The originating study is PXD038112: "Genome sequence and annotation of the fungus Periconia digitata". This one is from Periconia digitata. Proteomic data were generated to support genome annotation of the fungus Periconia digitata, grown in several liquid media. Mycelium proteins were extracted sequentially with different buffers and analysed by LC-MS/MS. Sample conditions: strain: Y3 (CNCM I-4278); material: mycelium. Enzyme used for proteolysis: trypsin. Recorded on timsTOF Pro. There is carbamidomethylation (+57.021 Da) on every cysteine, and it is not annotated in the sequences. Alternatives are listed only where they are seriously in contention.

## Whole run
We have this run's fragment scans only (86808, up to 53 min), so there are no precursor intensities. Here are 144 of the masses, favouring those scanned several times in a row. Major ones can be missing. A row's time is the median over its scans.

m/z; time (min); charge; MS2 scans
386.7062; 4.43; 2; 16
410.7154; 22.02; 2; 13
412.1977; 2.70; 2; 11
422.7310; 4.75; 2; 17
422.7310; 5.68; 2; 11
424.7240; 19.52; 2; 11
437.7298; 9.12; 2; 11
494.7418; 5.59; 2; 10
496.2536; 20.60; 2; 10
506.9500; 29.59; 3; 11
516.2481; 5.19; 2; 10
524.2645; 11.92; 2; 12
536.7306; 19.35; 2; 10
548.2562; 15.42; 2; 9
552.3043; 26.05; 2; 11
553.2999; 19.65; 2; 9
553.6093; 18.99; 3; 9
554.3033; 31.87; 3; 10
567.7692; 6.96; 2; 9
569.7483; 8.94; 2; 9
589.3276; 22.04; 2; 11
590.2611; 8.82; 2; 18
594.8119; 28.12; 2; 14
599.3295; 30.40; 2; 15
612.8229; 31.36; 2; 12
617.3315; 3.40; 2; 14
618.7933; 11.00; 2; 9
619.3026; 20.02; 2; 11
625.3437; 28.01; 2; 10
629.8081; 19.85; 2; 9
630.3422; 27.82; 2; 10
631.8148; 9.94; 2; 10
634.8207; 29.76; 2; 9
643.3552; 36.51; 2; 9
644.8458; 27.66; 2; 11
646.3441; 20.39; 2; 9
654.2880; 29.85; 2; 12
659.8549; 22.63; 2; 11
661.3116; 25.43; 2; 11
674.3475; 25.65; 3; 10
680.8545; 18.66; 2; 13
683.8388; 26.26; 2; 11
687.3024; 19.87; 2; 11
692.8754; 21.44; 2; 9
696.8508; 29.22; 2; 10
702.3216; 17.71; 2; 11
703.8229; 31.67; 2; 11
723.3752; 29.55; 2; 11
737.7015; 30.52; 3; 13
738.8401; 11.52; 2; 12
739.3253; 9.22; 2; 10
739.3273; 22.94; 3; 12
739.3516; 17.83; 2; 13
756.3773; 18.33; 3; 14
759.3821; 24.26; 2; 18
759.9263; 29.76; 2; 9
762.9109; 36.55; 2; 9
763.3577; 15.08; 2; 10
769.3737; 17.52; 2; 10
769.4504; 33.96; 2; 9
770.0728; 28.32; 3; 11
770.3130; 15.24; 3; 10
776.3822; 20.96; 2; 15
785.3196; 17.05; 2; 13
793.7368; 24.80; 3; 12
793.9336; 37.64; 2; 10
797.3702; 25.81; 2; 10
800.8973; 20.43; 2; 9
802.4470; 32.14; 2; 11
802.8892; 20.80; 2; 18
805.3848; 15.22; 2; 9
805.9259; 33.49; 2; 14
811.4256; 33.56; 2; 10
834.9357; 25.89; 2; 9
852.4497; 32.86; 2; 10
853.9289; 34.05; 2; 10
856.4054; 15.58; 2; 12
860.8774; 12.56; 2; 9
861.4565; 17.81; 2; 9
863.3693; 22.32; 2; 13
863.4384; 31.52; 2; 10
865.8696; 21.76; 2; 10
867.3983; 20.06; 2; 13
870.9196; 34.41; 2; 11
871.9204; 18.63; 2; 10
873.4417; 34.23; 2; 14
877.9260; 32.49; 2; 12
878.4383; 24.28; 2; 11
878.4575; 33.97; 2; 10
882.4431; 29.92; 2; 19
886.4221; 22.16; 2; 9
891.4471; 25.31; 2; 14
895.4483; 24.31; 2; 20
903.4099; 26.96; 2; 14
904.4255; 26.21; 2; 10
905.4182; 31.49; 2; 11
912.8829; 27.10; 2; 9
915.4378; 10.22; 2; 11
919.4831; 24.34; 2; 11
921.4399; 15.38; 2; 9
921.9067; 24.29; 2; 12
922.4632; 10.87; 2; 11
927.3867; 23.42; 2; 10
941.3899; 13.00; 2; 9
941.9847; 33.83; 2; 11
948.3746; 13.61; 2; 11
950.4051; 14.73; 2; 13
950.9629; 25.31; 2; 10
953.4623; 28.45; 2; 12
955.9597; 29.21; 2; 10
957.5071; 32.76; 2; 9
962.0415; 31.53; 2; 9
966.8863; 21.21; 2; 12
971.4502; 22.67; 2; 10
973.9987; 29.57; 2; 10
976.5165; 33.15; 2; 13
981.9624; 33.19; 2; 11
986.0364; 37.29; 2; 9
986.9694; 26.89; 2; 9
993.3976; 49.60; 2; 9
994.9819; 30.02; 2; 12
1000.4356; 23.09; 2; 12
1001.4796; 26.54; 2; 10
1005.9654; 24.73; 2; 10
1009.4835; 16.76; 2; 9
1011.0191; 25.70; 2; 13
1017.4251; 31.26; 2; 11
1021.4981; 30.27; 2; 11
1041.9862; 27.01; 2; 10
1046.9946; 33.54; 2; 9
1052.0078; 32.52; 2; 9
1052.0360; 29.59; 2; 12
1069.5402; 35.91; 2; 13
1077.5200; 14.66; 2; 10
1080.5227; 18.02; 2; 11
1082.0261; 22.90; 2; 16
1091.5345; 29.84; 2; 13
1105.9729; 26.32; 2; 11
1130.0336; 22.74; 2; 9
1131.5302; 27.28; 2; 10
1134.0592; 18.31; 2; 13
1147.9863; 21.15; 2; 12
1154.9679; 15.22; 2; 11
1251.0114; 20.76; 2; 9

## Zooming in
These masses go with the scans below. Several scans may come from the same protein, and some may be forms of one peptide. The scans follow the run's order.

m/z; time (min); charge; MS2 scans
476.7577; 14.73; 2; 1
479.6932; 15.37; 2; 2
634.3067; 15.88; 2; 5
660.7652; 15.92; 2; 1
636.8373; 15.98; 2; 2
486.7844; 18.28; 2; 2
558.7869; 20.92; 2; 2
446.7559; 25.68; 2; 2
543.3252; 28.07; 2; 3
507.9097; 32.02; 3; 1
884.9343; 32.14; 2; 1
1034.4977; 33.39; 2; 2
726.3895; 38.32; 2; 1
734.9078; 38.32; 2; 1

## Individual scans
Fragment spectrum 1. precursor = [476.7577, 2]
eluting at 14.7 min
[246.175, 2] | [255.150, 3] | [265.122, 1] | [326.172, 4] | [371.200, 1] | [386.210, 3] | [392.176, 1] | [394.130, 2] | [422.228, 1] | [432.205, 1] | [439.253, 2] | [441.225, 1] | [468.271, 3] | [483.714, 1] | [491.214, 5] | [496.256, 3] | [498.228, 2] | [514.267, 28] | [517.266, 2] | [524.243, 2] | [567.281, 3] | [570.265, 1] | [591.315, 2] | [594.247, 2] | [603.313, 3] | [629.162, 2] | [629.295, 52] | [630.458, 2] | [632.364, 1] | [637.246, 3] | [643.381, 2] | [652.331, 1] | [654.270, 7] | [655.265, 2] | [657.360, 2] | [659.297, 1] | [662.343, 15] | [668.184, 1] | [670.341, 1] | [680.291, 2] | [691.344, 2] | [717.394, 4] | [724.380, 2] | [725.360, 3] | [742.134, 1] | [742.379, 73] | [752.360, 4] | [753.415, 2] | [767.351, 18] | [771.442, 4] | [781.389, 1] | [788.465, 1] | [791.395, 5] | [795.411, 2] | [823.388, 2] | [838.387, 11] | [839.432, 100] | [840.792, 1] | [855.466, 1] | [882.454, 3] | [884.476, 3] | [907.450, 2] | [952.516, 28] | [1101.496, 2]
Interpreted peaks: 386.21 [y4]; 514.27 [y5 +Q]; 629.30 [y6 +D]; 742.38 [y7 +L]; 839.43 [y8 +P]; 439.25 [b4]; 725.36 [y7-NH3]; 952.52 [parent]
Interpretation: LPLDQGGPR
ID confidence: 99%
Other contenders: none found
From: Rab5 (PDIGIT_LOCUS9224, A0A9W4UJG1)

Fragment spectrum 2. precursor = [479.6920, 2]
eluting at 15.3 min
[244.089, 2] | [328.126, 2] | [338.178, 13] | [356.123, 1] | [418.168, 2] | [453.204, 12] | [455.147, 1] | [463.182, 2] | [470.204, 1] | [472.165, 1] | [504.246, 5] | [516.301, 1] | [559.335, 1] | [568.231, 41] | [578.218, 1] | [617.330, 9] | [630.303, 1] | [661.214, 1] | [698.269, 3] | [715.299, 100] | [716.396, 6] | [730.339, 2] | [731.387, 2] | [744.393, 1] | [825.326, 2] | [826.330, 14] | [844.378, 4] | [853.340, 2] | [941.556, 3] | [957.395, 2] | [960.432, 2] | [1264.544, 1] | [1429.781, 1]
Interpreted peaks: 338.18 [y2 +YR]; 453.20 [y3 +D]; 568.23 [y4 +D]; 715.30 [y5 +F]; 244.09 [b2 +DQ]; 698.27 [y5-NH3]; 826.33 [y6-NH3]
Interpretation: DQFDDYR
ID confidence: 99%
Other contenders: none found
From: Rab5 (PDIGIT_LOCUS9224, A0A9W4UJG1)

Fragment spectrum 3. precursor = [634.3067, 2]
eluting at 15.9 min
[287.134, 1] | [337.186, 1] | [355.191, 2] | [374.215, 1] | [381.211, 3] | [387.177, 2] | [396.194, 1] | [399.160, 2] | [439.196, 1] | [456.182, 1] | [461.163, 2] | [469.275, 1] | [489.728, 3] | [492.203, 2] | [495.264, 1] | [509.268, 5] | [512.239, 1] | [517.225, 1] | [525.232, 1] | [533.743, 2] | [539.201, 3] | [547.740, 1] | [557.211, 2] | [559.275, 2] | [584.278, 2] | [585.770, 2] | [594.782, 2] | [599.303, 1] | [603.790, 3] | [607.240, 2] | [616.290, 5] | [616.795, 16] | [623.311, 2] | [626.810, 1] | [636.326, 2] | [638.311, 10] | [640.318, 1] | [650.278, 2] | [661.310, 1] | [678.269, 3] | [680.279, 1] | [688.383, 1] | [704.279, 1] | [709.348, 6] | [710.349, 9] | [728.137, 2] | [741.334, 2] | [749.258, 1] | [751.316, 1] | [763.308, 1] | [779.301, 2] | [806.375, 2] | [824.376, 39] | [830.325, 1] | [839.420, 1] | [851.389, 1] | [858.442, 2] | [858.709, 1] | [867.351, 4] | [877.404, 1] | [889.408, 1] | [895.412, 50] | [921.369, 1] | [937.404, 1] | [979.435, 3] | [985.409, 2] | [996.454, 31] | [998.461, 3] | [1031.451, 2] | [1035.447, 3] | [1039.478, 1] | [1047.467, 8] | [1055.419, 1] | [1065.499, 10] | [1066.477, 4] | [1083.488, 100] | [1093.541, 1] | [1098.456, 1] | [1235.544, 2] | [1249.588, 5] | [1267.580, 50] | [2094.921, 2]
Interpreted peaks: 381.21 [y3 +YAK]; 509.27 [y4 +Q]; 638.31 [y5 +E]; 709.35 [y6 +A]; 824.38 [y7 +D]; 895.41 [y8 +A]; 996.45 [y9 +T]; 1083.49 [y10 +S]; 559.28 [b6]; 877.40 [y8-H2O]; 979.44 [y9-NH3]; 489.73 [y9-H2O²⁺]; 741.33 [b8-H2O]; 492.20 [int(AEQY)]
Interpretation: AISTADAEQYAK
ID confidence: 99%
Other contenders: none found
From: Rab5 (PDIGIT_LOCUS9224, A0A9W4UJG1)

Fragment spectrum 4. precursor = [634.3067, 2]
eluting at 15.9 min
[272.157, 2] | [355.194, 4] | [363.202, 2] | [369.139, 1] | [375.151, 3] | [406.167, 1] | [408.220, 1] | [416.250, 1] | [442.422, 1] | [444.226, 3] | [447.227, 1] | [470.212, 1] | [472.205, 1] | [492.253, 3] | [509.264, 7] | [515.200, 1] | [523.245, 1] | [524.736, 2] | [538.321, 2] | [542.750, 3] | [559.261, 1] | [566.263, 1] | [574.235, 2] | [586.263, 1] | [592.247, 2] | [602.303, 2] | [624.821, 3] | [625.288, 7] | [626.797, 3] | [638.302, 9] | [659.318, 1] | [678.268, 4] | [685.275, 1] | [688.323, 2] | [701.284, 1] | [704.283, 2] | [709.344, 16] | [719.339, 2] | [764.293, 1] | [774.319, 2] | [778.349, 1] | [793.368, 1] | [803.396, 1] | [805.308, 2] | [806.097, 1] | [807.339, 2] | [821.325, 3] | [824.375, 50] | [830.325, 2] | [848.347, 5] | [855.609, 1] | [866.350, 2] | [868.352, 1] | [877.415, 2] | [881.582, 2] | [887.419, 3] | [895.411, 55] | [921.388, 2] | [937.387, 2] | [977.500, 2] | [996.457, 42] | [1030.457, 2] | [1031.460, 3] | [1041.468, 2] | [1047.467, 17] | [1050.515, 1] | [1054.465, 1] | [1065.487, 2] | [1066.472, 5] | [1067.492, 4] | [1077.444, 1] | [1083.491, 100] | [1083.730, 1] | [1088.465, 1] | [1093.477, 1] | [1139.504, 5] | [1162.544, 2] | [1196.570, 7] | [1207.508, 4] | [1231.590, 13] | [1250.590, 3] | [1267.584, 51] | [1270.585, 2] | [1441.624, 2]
Same precursor as scan 3 and at about the same time. Recurring here: that scan's b6, y4, y5, y6, y7, y8, y9 and y10.
Interpreted peaks: 509.26 [y4]; 638.30 [y5 +E]; 709.34 [y6 +A]; 824.38 [y7 +D]; 895.41 [y8 +A]; 996.46 [y9 +T]; 1083.49 [y10 +S]; 1196.57 [y11 +I]; 272.16 [b3 +AIS]; 559.26 [b6 +TAD]; 887.42 [b9 +AEQ]; 363.20 [y3-H2O]; 492.25 [y4-NH3]; 807.34 [y7-NH3]; 877.42 [y8-H2O]; 1065.49 [y10-H2O]; 1066.47 [y10-NH3]; 355.19 [b4-H2O]; 375.15 [int(STAD)]
Interpretation: AISTADAEQYAK
ID confidence: 99%
Other contenders: none found
From: Rab5 (PDIGIT_LOCUS9224, A0A9W4UJG1)

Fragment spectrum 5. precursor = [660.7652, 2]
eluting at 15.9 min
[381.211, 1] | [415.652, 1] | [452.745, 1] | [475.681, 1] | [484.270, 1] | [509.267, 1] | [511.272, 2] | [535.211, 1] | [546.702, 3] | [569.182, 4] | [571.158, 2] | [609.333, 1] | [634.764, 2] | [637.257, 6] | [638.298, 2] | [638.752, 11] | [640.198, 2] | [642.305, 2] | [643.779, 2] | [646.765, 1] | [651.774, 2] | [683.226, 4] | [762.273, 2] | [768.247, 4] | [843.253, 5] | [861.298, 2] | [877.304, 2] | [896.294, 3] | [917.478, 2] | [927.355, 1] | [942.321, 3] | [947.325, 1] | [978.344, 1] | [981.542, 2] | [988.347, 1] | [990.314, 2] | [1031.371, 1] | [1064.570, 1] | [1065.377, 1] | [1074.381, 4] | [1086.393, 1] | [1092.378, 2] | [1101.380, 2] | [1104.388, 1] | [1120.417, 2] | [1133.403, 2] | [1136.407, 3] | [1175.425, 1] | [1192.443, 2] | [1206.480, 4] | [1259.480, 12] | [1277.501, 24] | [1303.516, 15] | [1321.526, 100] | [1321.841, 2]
Interpreted peaks: 381.21 [y3 +YAK]; 509.27 [y4 +Q]; 877.30 [y7 +D(fe)AE]; 1136.41 [y10 +STA]; 683.23 [b7]; 1031.37 [y9-H2O]; 651.77 [parent-H2O²⁺]
Interpretation: AISTADAEQYAK plus an iron(III) ion in place of three protons (+52.911 Da), site not determined
ID confidence: 40%
Other contenders: none found
From: Rab5 (PDIGIT_LOCUS9224, A0A9W4UJG1), if the peptide is right

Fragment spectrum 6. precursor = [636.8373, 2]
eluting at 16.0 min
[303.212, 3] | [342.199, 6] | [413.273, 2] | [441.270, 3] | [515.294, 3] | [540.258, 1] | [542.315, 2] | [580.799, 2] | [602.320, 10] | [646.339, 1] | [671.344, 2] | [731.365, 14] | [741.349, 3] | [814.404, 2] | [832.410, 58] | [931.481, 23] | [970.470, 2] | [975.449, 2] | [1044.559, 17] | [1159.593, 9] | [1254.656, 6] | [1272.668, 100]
Interpreted peaks: 303.21 [y2 +KR]; 515.29 [y4 +PD]; 602.32 [y5 +S]; 731.37 [y6 +E]; 832.41 [y7 +T]; 931.48 [y8 +V]; 1044.56 [y9 +L]; 1159.59 [y10 +D]; 342.20 [b3 +LDL]; 441.27 [b4 +V]; 542.32 [b5 +T]; 970.47 [b9]; 814.40 [y7-H2O]; 413.27 [a4]; 1272.67 [parent]
Interpretation: LDLVTESPDKR
ID confidence: 99%
Other contenders: none found
From: Rab5 (PDIGIT_LOCUS9224, A0A9W4UJG1)

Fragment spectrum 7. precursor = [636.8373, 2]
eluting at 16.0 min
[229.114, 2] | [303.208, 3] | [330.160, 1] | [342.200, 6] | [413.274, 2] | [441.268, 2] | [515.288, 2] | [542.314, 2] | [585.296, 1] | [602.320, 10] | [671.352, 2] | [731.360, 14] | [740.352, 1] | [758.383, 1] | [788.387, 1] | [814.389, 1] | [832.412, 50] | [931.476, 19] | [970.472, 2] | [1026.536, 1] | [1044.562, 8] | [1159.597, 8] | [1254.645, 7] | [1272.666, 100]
The same precursor as scan 6 and at about the same time. Shared peaks include that scan's y2, y4, y5, y6, y7, y8, y9 and y10.
Interpreted peaks: 303.21 [y2 +KR]; 515.29 [y4 +PD]; 602.32 [y5 +S]; 731.36 [y6 +E]; 832.41 [y7 +T]; 931.48 [y8 +V]; 1044.56 [y9 +L]; 1159.60 [y10 +D]; 229.11 [b2 +LD]; 342.20 [b3 +L]; 441.27 [b4 +V]; 542.31 [b5 +T]; 671.35 [b6 +E]; 758.38 [b7 +S]; 970.47 [b9 +PD]; 585.30 [y5-NH3]; 814.39 [y7-H2O]; 1026.54 [y9-H2O]; 413.27 [a4]; 1272.67 [parent]
Interpretation: LDLVTESPDKR
ID confidence: 99%
Other contenders: none found
From: Rab5 (PDIGIT_LOCUS9224, A0A9W4UJG1)

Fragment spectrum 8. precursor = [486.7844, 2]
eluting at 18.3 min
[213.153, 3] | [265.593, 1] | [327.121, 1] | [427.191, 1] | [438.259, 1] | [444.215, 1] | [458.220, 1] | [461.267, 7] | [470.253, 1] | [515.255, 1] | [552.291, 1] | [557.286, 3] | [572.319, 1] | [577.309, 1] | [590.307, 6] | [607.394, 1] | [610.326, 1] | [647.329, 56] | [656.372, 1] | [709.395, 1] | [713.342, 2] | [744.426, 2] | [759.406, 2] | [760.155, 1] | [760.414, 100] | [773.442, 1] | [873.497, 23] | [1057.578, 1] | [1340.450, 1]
Interpreted peaks: 461.27 [y5]; 590.31 [y6 +E]; 647.33 [y7 +G]; 760.41 [y8 +L]; 873.50 [y9 +L]
Interpretation: VLLGESAVGK
ID confidence: 99%
Other contenders: none found
From: Rab5 (PDIGIT_LOCUS9224, A0A9W4UJG1)

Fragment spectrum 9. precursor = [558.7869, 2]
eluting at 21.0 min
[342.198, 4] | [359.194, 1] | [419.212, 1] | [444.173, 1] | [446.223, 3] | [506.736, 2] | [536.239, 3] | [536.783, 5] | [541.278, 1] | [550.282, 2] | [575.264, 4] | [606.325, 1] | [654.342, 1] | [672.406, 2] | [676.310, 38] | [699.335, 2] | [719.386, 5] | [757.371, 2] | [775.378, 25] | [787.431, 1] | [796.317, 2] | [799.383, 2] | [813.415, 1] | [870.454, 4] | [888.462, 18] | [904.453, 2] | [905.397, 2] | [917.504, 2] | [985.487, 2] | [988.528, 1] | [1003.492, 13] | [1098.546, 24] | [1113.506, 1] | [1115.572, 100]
Against scan 6, the neutral mass is about 156.10 Da lighter. The peaks in common include that scan's b3. Moved by the same mass: scan 6's y4 to 359.19 (y3 here), y5 to 446.22 (y4 here), y6 to 575.26 (y5 here), y7 to 676.31 (y6 here), y8 to 775.38 (y7 here).
Interpreted peaks: 359.19 [y3 +PDK]; 446.22 [y4 +S]; 575.26 [y5 +E]; 676.31 [y6 +T]; 775.38 [y7 +V]; 888.46 [y8 +L]; 1003.49 [y9 +D]; 342.20 [b3 +LDL]; 757.37 [y7-H2O]; 870.45 [y8-H2O]; 985.49 [y9-H2O]; 550.28 [parent-NH3²⁺]
Interpretation: LDLVTESPDK
ID confidence: 99%
Other contenders: none found
From: Rab5 (PDIGIT_LOCUS9224, A0A9W4UJG1)

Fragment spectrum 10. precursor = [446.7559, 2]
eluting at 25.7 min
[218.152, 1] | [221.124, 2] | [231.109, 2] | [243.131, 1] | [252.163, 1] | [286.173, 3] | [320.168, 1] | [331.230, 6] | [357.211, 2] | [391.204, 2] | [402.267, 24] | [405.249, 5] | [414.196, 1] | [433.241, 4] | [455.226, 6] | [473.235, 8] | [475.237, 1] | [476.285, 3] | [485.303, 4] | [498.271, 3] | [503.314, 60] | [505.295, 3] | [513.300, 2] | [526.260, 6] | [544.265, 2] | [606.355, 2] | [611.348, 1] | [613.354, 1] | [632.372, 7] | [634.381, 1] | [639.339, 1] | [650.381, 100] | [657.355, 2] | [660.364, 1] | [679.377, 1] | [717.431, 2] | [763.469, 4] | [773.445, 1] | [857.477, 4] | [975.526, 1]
Interpreted peaks: 218.15 [y2 +AK]; 331.23 [y3 +I]; 402.27 [y4 +A]; 503.31 [y5 +T]; 252.16 [y5²⁺]; 650.38 [y6 +F]; 763.47 [y7 +L]; 243.13 [b2 +EL]; 485.30 [y5-H2O]; 632.37 [y6-H2O]; 473.24 [b4-H2O]; 544.27 [b5-H2O]; 657.36 [b6-H2O]; 286.17 [int(TAI)]; 357.21 [int(TAIA)]; 433.24 [int(LFTA)]
Interpretation: ELFTAIAK
ID confidence: 99%
Other contenders: none found
From: Rab5 (PDIGIT_LOCUS9224, A0A9W4UJG1)

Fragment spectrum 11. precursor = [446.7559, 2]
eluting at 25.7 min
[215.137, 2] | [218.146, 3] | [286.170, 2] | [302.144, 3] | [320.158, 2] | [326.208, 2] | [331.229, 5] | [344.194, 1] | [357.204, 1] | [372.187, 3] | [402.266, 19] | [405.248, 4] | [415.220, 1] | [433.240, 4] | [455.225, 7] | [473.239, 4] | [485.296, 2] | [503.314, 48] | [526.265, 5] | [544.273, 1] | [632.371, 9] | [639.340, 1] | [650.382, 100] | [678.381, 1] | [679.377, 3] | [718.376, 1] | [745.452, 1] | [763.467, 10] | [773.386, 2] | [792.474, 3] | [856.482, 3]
The same precursor as scan 10 and at about the same time. Recurring here: that scan's y2, y3, y4, y5, y6 and y7.
Interpreted peaks: 218.15 [y2 +AK]; 331.23 [y3 +I]; 402.27 [y4 +A]; 503.31 [y5 +T]; 650.38 [y6 +F]; 763.47 [y7 +L]; 485.30 [y5-H2O]; 632.37 [y6-H2O]; 745.45 [y7-H2O]; 372.19 [b3-H2O]; 473.24 [b4-H2O]; 544.27 [b5-H2O]; 215.14 [a2]; 302.14 [int(FTA-H2O)]; 320.16 [int(FTA)]; 433.24 [int(LFTA)]
Interpretation: ELFTAIAK
ID confidence: 99%
Other contenders: none found
From: Rab5 (PDIGIT_LOCUS9224, A0A9W4UJG1)

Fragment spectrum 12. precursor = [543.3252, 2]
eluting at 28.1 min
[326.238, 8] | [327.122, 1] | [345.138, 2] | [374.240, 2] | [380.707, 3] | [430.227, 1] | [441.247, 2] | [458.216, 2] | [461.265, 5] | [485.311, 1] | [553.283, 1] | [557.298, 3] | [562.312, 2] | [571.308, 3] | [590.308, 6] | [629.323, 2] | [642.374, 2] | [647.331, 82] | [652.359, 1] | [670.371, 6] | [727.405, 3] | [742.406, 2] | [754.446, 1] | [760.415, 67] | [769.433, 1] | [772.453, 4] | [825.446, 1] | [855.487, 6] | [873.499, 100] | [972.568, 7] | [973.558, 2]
Against scan 8, this peptide measures about 113.08 Da heavier. Recurring here: that scan's y5, y6, y7, y8 and y9.
Interpreted peaks: 374.24 [y4]; 461.27 [y5 +S]; 590.31 [y6 +E]; 647.33 [y7 +G]; 760.42 [y8 +L]; 380.71 [y8²⁺]; 873.50 [y9 +L]; 972.57 [y10 +V]; 326.24 [b3 +LVL]; 629.32 [y7-H2O]; 742.41 [y8-H2O]; 855.49 [y9-H2O]; 345.14 [int(GESA)]
Interpretation: LVLLGESAVGK
ID confidence: 99%
Other contenders: none found
From: Rab5 (PDIGIT_LOCUS9224, A0A9W4UJG1)

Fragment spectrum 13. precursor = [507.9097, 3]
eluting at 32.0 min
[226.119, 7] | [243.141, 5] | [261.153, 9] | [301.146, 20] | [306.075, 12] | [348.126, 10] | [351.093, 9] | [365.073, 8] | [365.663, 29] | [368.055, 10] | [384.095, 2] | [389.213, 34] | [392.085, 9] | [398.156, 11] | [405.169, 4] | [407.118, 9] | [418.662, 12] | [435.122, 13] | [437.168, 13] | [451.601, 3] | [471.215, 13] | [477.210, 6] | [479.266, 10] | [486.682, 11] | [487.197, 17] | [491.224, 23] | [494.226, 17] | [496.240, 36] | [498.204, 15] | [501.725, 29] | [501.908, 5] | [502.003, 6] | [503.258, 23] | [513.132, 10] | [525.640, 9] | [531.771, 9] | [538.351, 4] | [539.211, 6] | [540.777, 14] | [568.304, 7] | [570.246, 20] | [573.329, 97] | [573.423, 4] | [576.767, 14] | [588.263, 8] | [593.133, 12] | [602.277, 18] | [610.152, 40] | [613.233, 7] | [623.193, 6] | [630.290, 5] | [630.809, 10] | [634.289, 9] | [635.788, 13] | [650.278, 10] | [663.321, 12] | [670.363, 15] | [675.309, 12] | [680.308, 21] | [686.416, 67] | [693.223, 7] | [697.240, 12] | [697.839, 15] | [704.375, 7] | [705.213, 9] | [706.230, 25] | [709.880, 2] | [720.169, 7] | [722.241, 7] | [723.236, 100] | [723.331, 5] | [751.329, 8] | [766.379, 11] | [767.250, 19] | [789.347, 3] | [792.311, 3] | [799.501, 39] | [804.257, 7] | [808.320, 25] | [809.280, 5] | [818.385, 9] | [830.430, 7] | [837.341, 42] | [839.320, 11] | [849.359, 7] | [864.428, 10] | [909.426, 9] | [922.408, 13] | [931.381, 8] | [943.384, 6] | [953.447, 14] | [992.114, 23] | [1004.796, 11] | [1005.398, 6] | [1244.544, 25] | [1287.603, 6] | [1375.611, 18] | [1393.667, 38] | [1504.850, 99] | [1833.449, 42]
Interpreted peaks: 261.15 [y2 +NK]; 389.21 [y4 +AG]; 573.33 [y6 +AL]; 686.42 [y7 +I]; 799.50 [y8 +I]; 1393.67 [y13]; 610.15 [b5]; 723.24 [b6 +I]; 1375.61 [b13]; 301.15 [y3-NH3]; 243.14 [y5-NH3²⁺]; 705.21 [b6-H2O]; 931.38 [b8-H2O]; 1244.54 [b12-NH3]; 501.91 [parent-H2O³⁺]
Interpretation: QANENIIIALAGNK + an iron(III) ion in place of three protons (+52.911 Da) (site open)
ID confidence: 90%
Other contenders: none found
From: Rab5 (PDIGIT_LOCUS9224, A0A9W4UJG1)

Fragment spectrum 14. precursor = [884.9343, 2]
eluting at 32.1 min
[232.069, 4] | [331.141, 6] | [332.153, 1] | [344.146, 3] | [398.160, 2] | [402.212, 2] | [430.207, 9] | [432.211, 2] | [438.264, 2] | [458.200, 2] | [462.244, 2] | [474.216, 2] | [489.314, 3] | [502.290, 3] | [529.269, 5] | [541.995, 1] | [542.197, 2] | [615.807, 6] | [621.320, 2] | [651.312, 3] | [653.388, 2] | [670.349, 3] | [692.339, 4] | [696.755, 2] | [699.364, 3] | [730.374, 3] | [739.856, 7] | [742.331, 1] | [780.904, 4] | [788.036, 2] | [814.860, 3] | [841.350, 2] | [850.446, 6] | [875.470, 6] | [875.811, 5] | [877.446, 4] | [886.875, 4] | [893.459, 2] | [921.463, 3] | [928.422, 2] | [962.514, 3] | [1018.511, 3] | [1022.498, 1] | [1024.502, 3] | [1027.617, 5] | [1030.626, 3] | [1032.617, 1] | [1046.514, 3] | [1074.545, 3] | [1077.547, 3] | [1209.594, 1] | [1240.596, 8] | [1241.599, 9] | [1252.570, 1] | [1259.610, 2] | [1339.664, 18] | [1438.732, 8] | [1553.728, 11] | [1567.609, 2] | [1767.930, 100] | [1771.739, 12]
Interpreted peaks: 962.51 [y9]; 1240.60 [y11 +YD]; 1339.66 [y12 +V]; 1438.73 [y13 +V]; 331.14 [b3 +CAV]; 430.21 [b4 +V]; 692.34 [b6 +VY]; 730.37 [y7-H2O]; 402.21 [a4]; 1241.60 [y11+i]
Interpretation: CAVVVYDITQASSLDK
ID confidence: 90%
Other contenders: none found
From: Rab5 (PDIGIT_LOCUS9224, A0A9W4UJG1)

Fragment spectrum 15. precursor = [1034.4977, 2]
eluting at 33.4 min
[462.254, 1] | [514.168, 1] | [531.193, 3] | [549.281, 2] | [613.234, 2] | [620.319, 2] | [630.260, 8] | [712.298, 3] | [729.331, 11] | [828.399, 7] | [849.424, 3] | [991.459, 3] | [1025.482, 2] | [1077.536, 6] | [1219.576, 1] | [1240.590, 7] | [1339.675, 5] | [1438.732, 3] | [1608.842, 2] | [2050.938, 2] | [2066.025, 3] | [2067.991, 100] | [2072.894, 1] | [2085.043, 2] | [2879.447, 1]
Compared with scan 14, the neutral mass is about 299.13 Da heavier. Shared peaks include that scan's y11, y12 and y13. Shifted by that mass: scan 14's b3 to 630.26 (b6 here), b4 to 729.33 (b7 here), b6 to 991.46 (b9 here).
Interpreted peaks: 462.25 [y4]; 549.28 [y5 +S]; 620.32 [y6 +A]; 849.42 [y8 +TQ]; 1077.54 [y10 +DI]; 1240.59 [y11 +Y]; 1339.68 [y12 +V]; 1438.73 [y13 +V]; 1608.84 [y15 +AV]; 531.19 [b5]; 630.26 [b6 +V]; 729.33 [b7 +V]; 828.40 [b8 +V]; 991.46 [b9 +Y]; 1219.58 [b11 +DI]; 514.17 [b5-NH3]; 613.23 [b6-NH3]; 712.30 [b7-NH3]; 1025.48 [parent-H2O²⁺]; 2067.99 [parent]
Interpretation: NANCAVVVYDITQASSLDK
ID confidence: 99%
Other contenders: none found
From: Rab5 (PDIGIT_LOCUS9224, A0A9W4UJG1)

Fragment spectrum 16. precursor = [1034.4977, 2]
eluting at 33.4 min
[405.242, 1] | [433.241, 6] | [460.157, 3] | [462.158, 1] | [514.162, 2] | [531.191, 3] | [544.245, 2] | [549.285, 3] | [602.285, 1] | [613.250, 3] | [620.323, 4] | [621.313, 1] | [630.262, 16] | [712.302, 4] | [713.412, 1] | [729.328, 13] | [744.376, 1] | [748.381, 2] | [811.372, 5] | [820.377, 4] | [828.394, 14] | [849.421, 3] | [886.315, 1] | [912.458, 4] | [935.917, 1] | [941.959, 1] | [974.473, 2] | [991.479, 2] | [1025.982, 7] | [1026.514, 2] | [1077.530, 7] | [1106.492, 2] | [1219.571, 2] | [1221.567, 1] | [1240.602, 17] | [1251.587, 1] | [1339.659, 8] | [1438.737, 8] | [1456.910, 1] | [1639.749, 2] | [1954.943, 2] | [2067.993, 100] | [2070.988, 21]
Same precursor as scan 15 and at about the same time. The peaks in common include scan 15's b11, y5, y6, y8, y10, y11, y12 and y13.
Interpreted peaks: 549.29 [y5]; 620.32 [y6 +A]; 748.38 [y7 +Q]; 849.42 [y8 +T]; 1077.53 [y10 +DI]; 1240.60 [y11 +Y]; 1339.66 [y12 +V]; 1438.74 [y13 +V]; 941.96 [y17²⁺]; 460.16 [b4]; 531.19 [b5 +A]; 630.26 [b6 +V]; 729.33 [b7 +V]; 828.39 [b8 +V]; 991.48 [b9 +Y]; 1106.49 [b10 +D]; 1219.57 [b11 +I]; 514.16 [b5-NH3]; 712.30 [b7-NH3]; 811.37 [b8-NH3]; 1025.98 [parent-NH3²⁺]; 2067.99 [parent]
Interpretation: NANCAVVVYDITQASSLDK
ID confidence: 99%
Other contenders: none found
From: Rab5 (PDIGIT_LOCUS9224, A0A9W4UJG1)

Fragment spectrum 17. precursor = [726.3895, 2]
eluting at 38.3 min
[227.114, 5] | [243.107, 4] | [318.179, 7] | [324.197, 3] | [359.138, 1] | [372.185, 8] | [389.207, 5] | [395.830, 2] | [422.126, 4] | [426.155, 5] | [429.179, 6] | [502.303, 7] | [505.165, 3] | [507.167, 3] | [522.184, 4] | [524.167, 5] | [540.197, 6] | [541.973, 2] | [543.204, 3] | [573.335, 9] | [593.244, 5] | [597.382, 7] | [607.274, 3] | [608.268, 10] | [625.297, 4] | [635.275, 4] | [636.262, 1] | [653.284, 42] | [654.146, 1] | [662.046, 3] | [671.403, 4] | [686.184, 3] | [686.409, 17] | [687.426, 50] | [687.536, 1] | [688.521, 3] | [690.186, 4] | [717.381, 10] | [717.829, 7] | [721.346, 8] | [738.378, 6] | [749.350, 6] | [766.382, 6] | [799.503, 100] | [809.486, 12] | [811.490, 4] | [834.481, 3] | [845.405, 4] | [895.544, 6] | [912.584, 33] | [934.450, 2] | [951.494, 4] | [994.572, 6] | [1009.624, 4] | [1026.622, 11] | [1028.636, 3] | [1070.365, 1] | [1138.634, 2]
Relative to scan 13, the neutral mass is about 69.94 Da lighter. The peaks in common include that scan's y4, y6, y7 and y8. Moved by the same mass: scan 13's b5 to 540.20, b6 to 653.28.
Interpreted peaks: 318.18 [y3 +GNK]; 389.21 [y4 +A]; 502.30 [y5 +L]; 573.34 [y6 +A]; 686.41 [y7 +I]; 799.50 [y8 +I]; 912.58 [y9 +I]; 1026.62 [y10 +N]; 426.16 [b4]; 540.20 [b5 +N]; 653.28 [b6 +I]; 766.38 [b7 +I]; 372.19 [y4-NH3]; 895.54 [y9-NH3]; 1009.62 [y10-NH3]; 1138.63 [y11-NH3]; 522.18 [b5-H2O]; 635.28 [b6-H2O]; 636.26 [b6-NH3]; 749.35 [b7-NH3]; 738.38 [a7]; 717.38 [parent-H2O²⁺]; 243.11 [int(AGN)]
Interpretation: (pyro)-QANENIIIALAGNK
ID confidence: 99%
Other contenders: none found
From: Rab5 (PDIGIT_LOCUS9224, A0A9W4UJG1)

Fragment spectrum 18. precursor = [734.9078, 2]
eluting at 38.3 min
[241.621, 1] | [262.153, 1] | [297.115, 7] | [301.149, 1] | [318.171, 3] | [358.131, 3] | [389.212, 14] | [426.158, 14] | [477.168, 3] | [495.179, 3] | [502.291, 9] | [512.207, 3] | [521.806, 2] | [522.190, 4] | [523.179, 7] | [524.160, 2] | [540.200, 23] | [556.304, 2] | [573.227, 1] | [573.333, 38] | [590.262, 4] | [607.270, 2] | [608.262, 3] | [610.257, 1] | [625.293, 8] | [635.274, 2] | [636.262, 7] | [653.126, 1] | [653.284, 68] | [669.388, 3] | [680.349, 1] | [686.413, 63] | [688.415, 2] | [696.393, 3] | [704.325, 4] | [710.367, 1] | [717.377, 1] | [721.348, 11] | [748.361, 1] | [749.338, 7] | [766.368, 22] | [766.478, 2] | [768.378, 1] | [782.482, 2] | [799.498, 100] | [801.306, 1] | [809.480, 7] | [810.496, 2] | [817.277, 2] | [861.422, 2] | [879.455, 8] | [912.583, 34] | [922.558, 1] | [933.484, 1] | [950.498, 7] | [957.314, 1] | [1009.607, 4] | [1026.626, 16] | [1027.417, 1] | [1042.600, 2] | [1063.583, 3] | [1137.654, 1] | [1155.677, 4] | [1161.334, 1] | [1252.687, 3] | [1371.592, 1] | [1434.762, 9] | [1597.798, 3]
Relative to scan 17, this peptide measures about 17.04 Da heavier. Shared peaks include that scan's y3, y4, y5, y6, y7, y8, y9 and y10.
Interpreted peaks: 318.17 [y3 +GNK]; 389.21 [y4 +A]; 502.29 [y5 +L]; 573.33 [y6 +A]; 686.41 [y7 +I]; 799.50 [y8 +I]; 912.58 [y9 +I]; 1026.63 [y10 +N]; 1155.68 [y11 +E]; 301.15 [y3-NH3]; 556.30 [y6-NH3]; 669.39 [y7-NH3]; 1009.61 [y10-NH3]; 1137.65 [y11-H2O]; 1252.69 [y12-NH3]; 297.12 [b3-NH3]; 426.16 [b4-NH3]; 540.20 [b5-NH3]; 653.28 [b6-NH3]; 766.37 [b7-NH3]; 879.46 [b8-NH3]; 950.50 [b9-NH3]; 1063.58 [b10-NH3]; 358.13 [int(NEN)]
Interpretation: QANENIIIALAGNK
ID confidence: 99%
Other contenders: none found
From: Rab5 (PDIGIT_LOCUS9224, A0A9W4UJG1)

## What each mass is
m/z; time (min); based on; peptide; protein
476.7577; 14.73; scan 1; LPLDQGGPR; Rab5 (A0A9W4UJG1)
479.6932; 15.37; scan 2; DQFDDYR; Rab5 (A0A9W4UJG1)
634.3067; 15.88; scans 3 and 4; AISTADAEQYAK; Rab5 (A0A9W4UJG1)
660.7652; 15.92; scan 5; AISTADAEQYAK and an iron(III) ion in place of three protons (+52.911 Da), position not fixed by the fragments (only a guess); Rab5 (A0A9W4UJG1), if the peptide is right
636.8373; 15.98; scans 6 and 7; LDLVTESPDKR; Rab5 (A0A9W4UJG1)
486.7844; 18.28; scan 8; VLLGESAVGK; Rab5 (A0A9W4UJG1)
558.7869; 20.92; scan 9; LDLVTESPDK; Rab5 (A0A9W4UJG1)
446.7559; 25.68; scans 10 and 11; ELFTAIAK; Rab5 (A0A9W4UJG1)
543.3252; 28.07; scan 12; LVLLGESAVGK; Rab5 (A0A9W4UJG1)
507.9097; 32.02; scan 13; QANENIIIALAGNK + an iron(III) ion in place of three protons (+52.911 Da) (site open); Rab5 (A0A9W4UJG1)
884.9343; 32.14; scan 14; CAVVVYDITQASSLDK; Rab5 (A0A9W4UJG1)
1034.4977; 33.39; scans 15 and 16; NANCAVVVYDITQASSLDK; Rab5 (A0A9W4UJG1)
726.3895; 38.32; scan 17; (pyro)-QANENIIIALAGNK; Rab5 (A0A9W4UJG1)
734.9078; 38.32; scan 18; QANENIIIALAGNK; Rab5 (A0A9W4UJG1)

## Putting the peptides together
- Scans 1, 2, 3, 4, 6, 7, 8, 9, 10, 11, 12, 13, 14, 15, 16, 17 and 18: 11 peptides of Rab5 (PDIGIT_LOCUS9224, A0A9W4UJG1). These scans cover residues 24-34, 44-50, 94-112, 123-159, 178-185 and 187-195 of its 223 residues. Scan 5 may belong here too.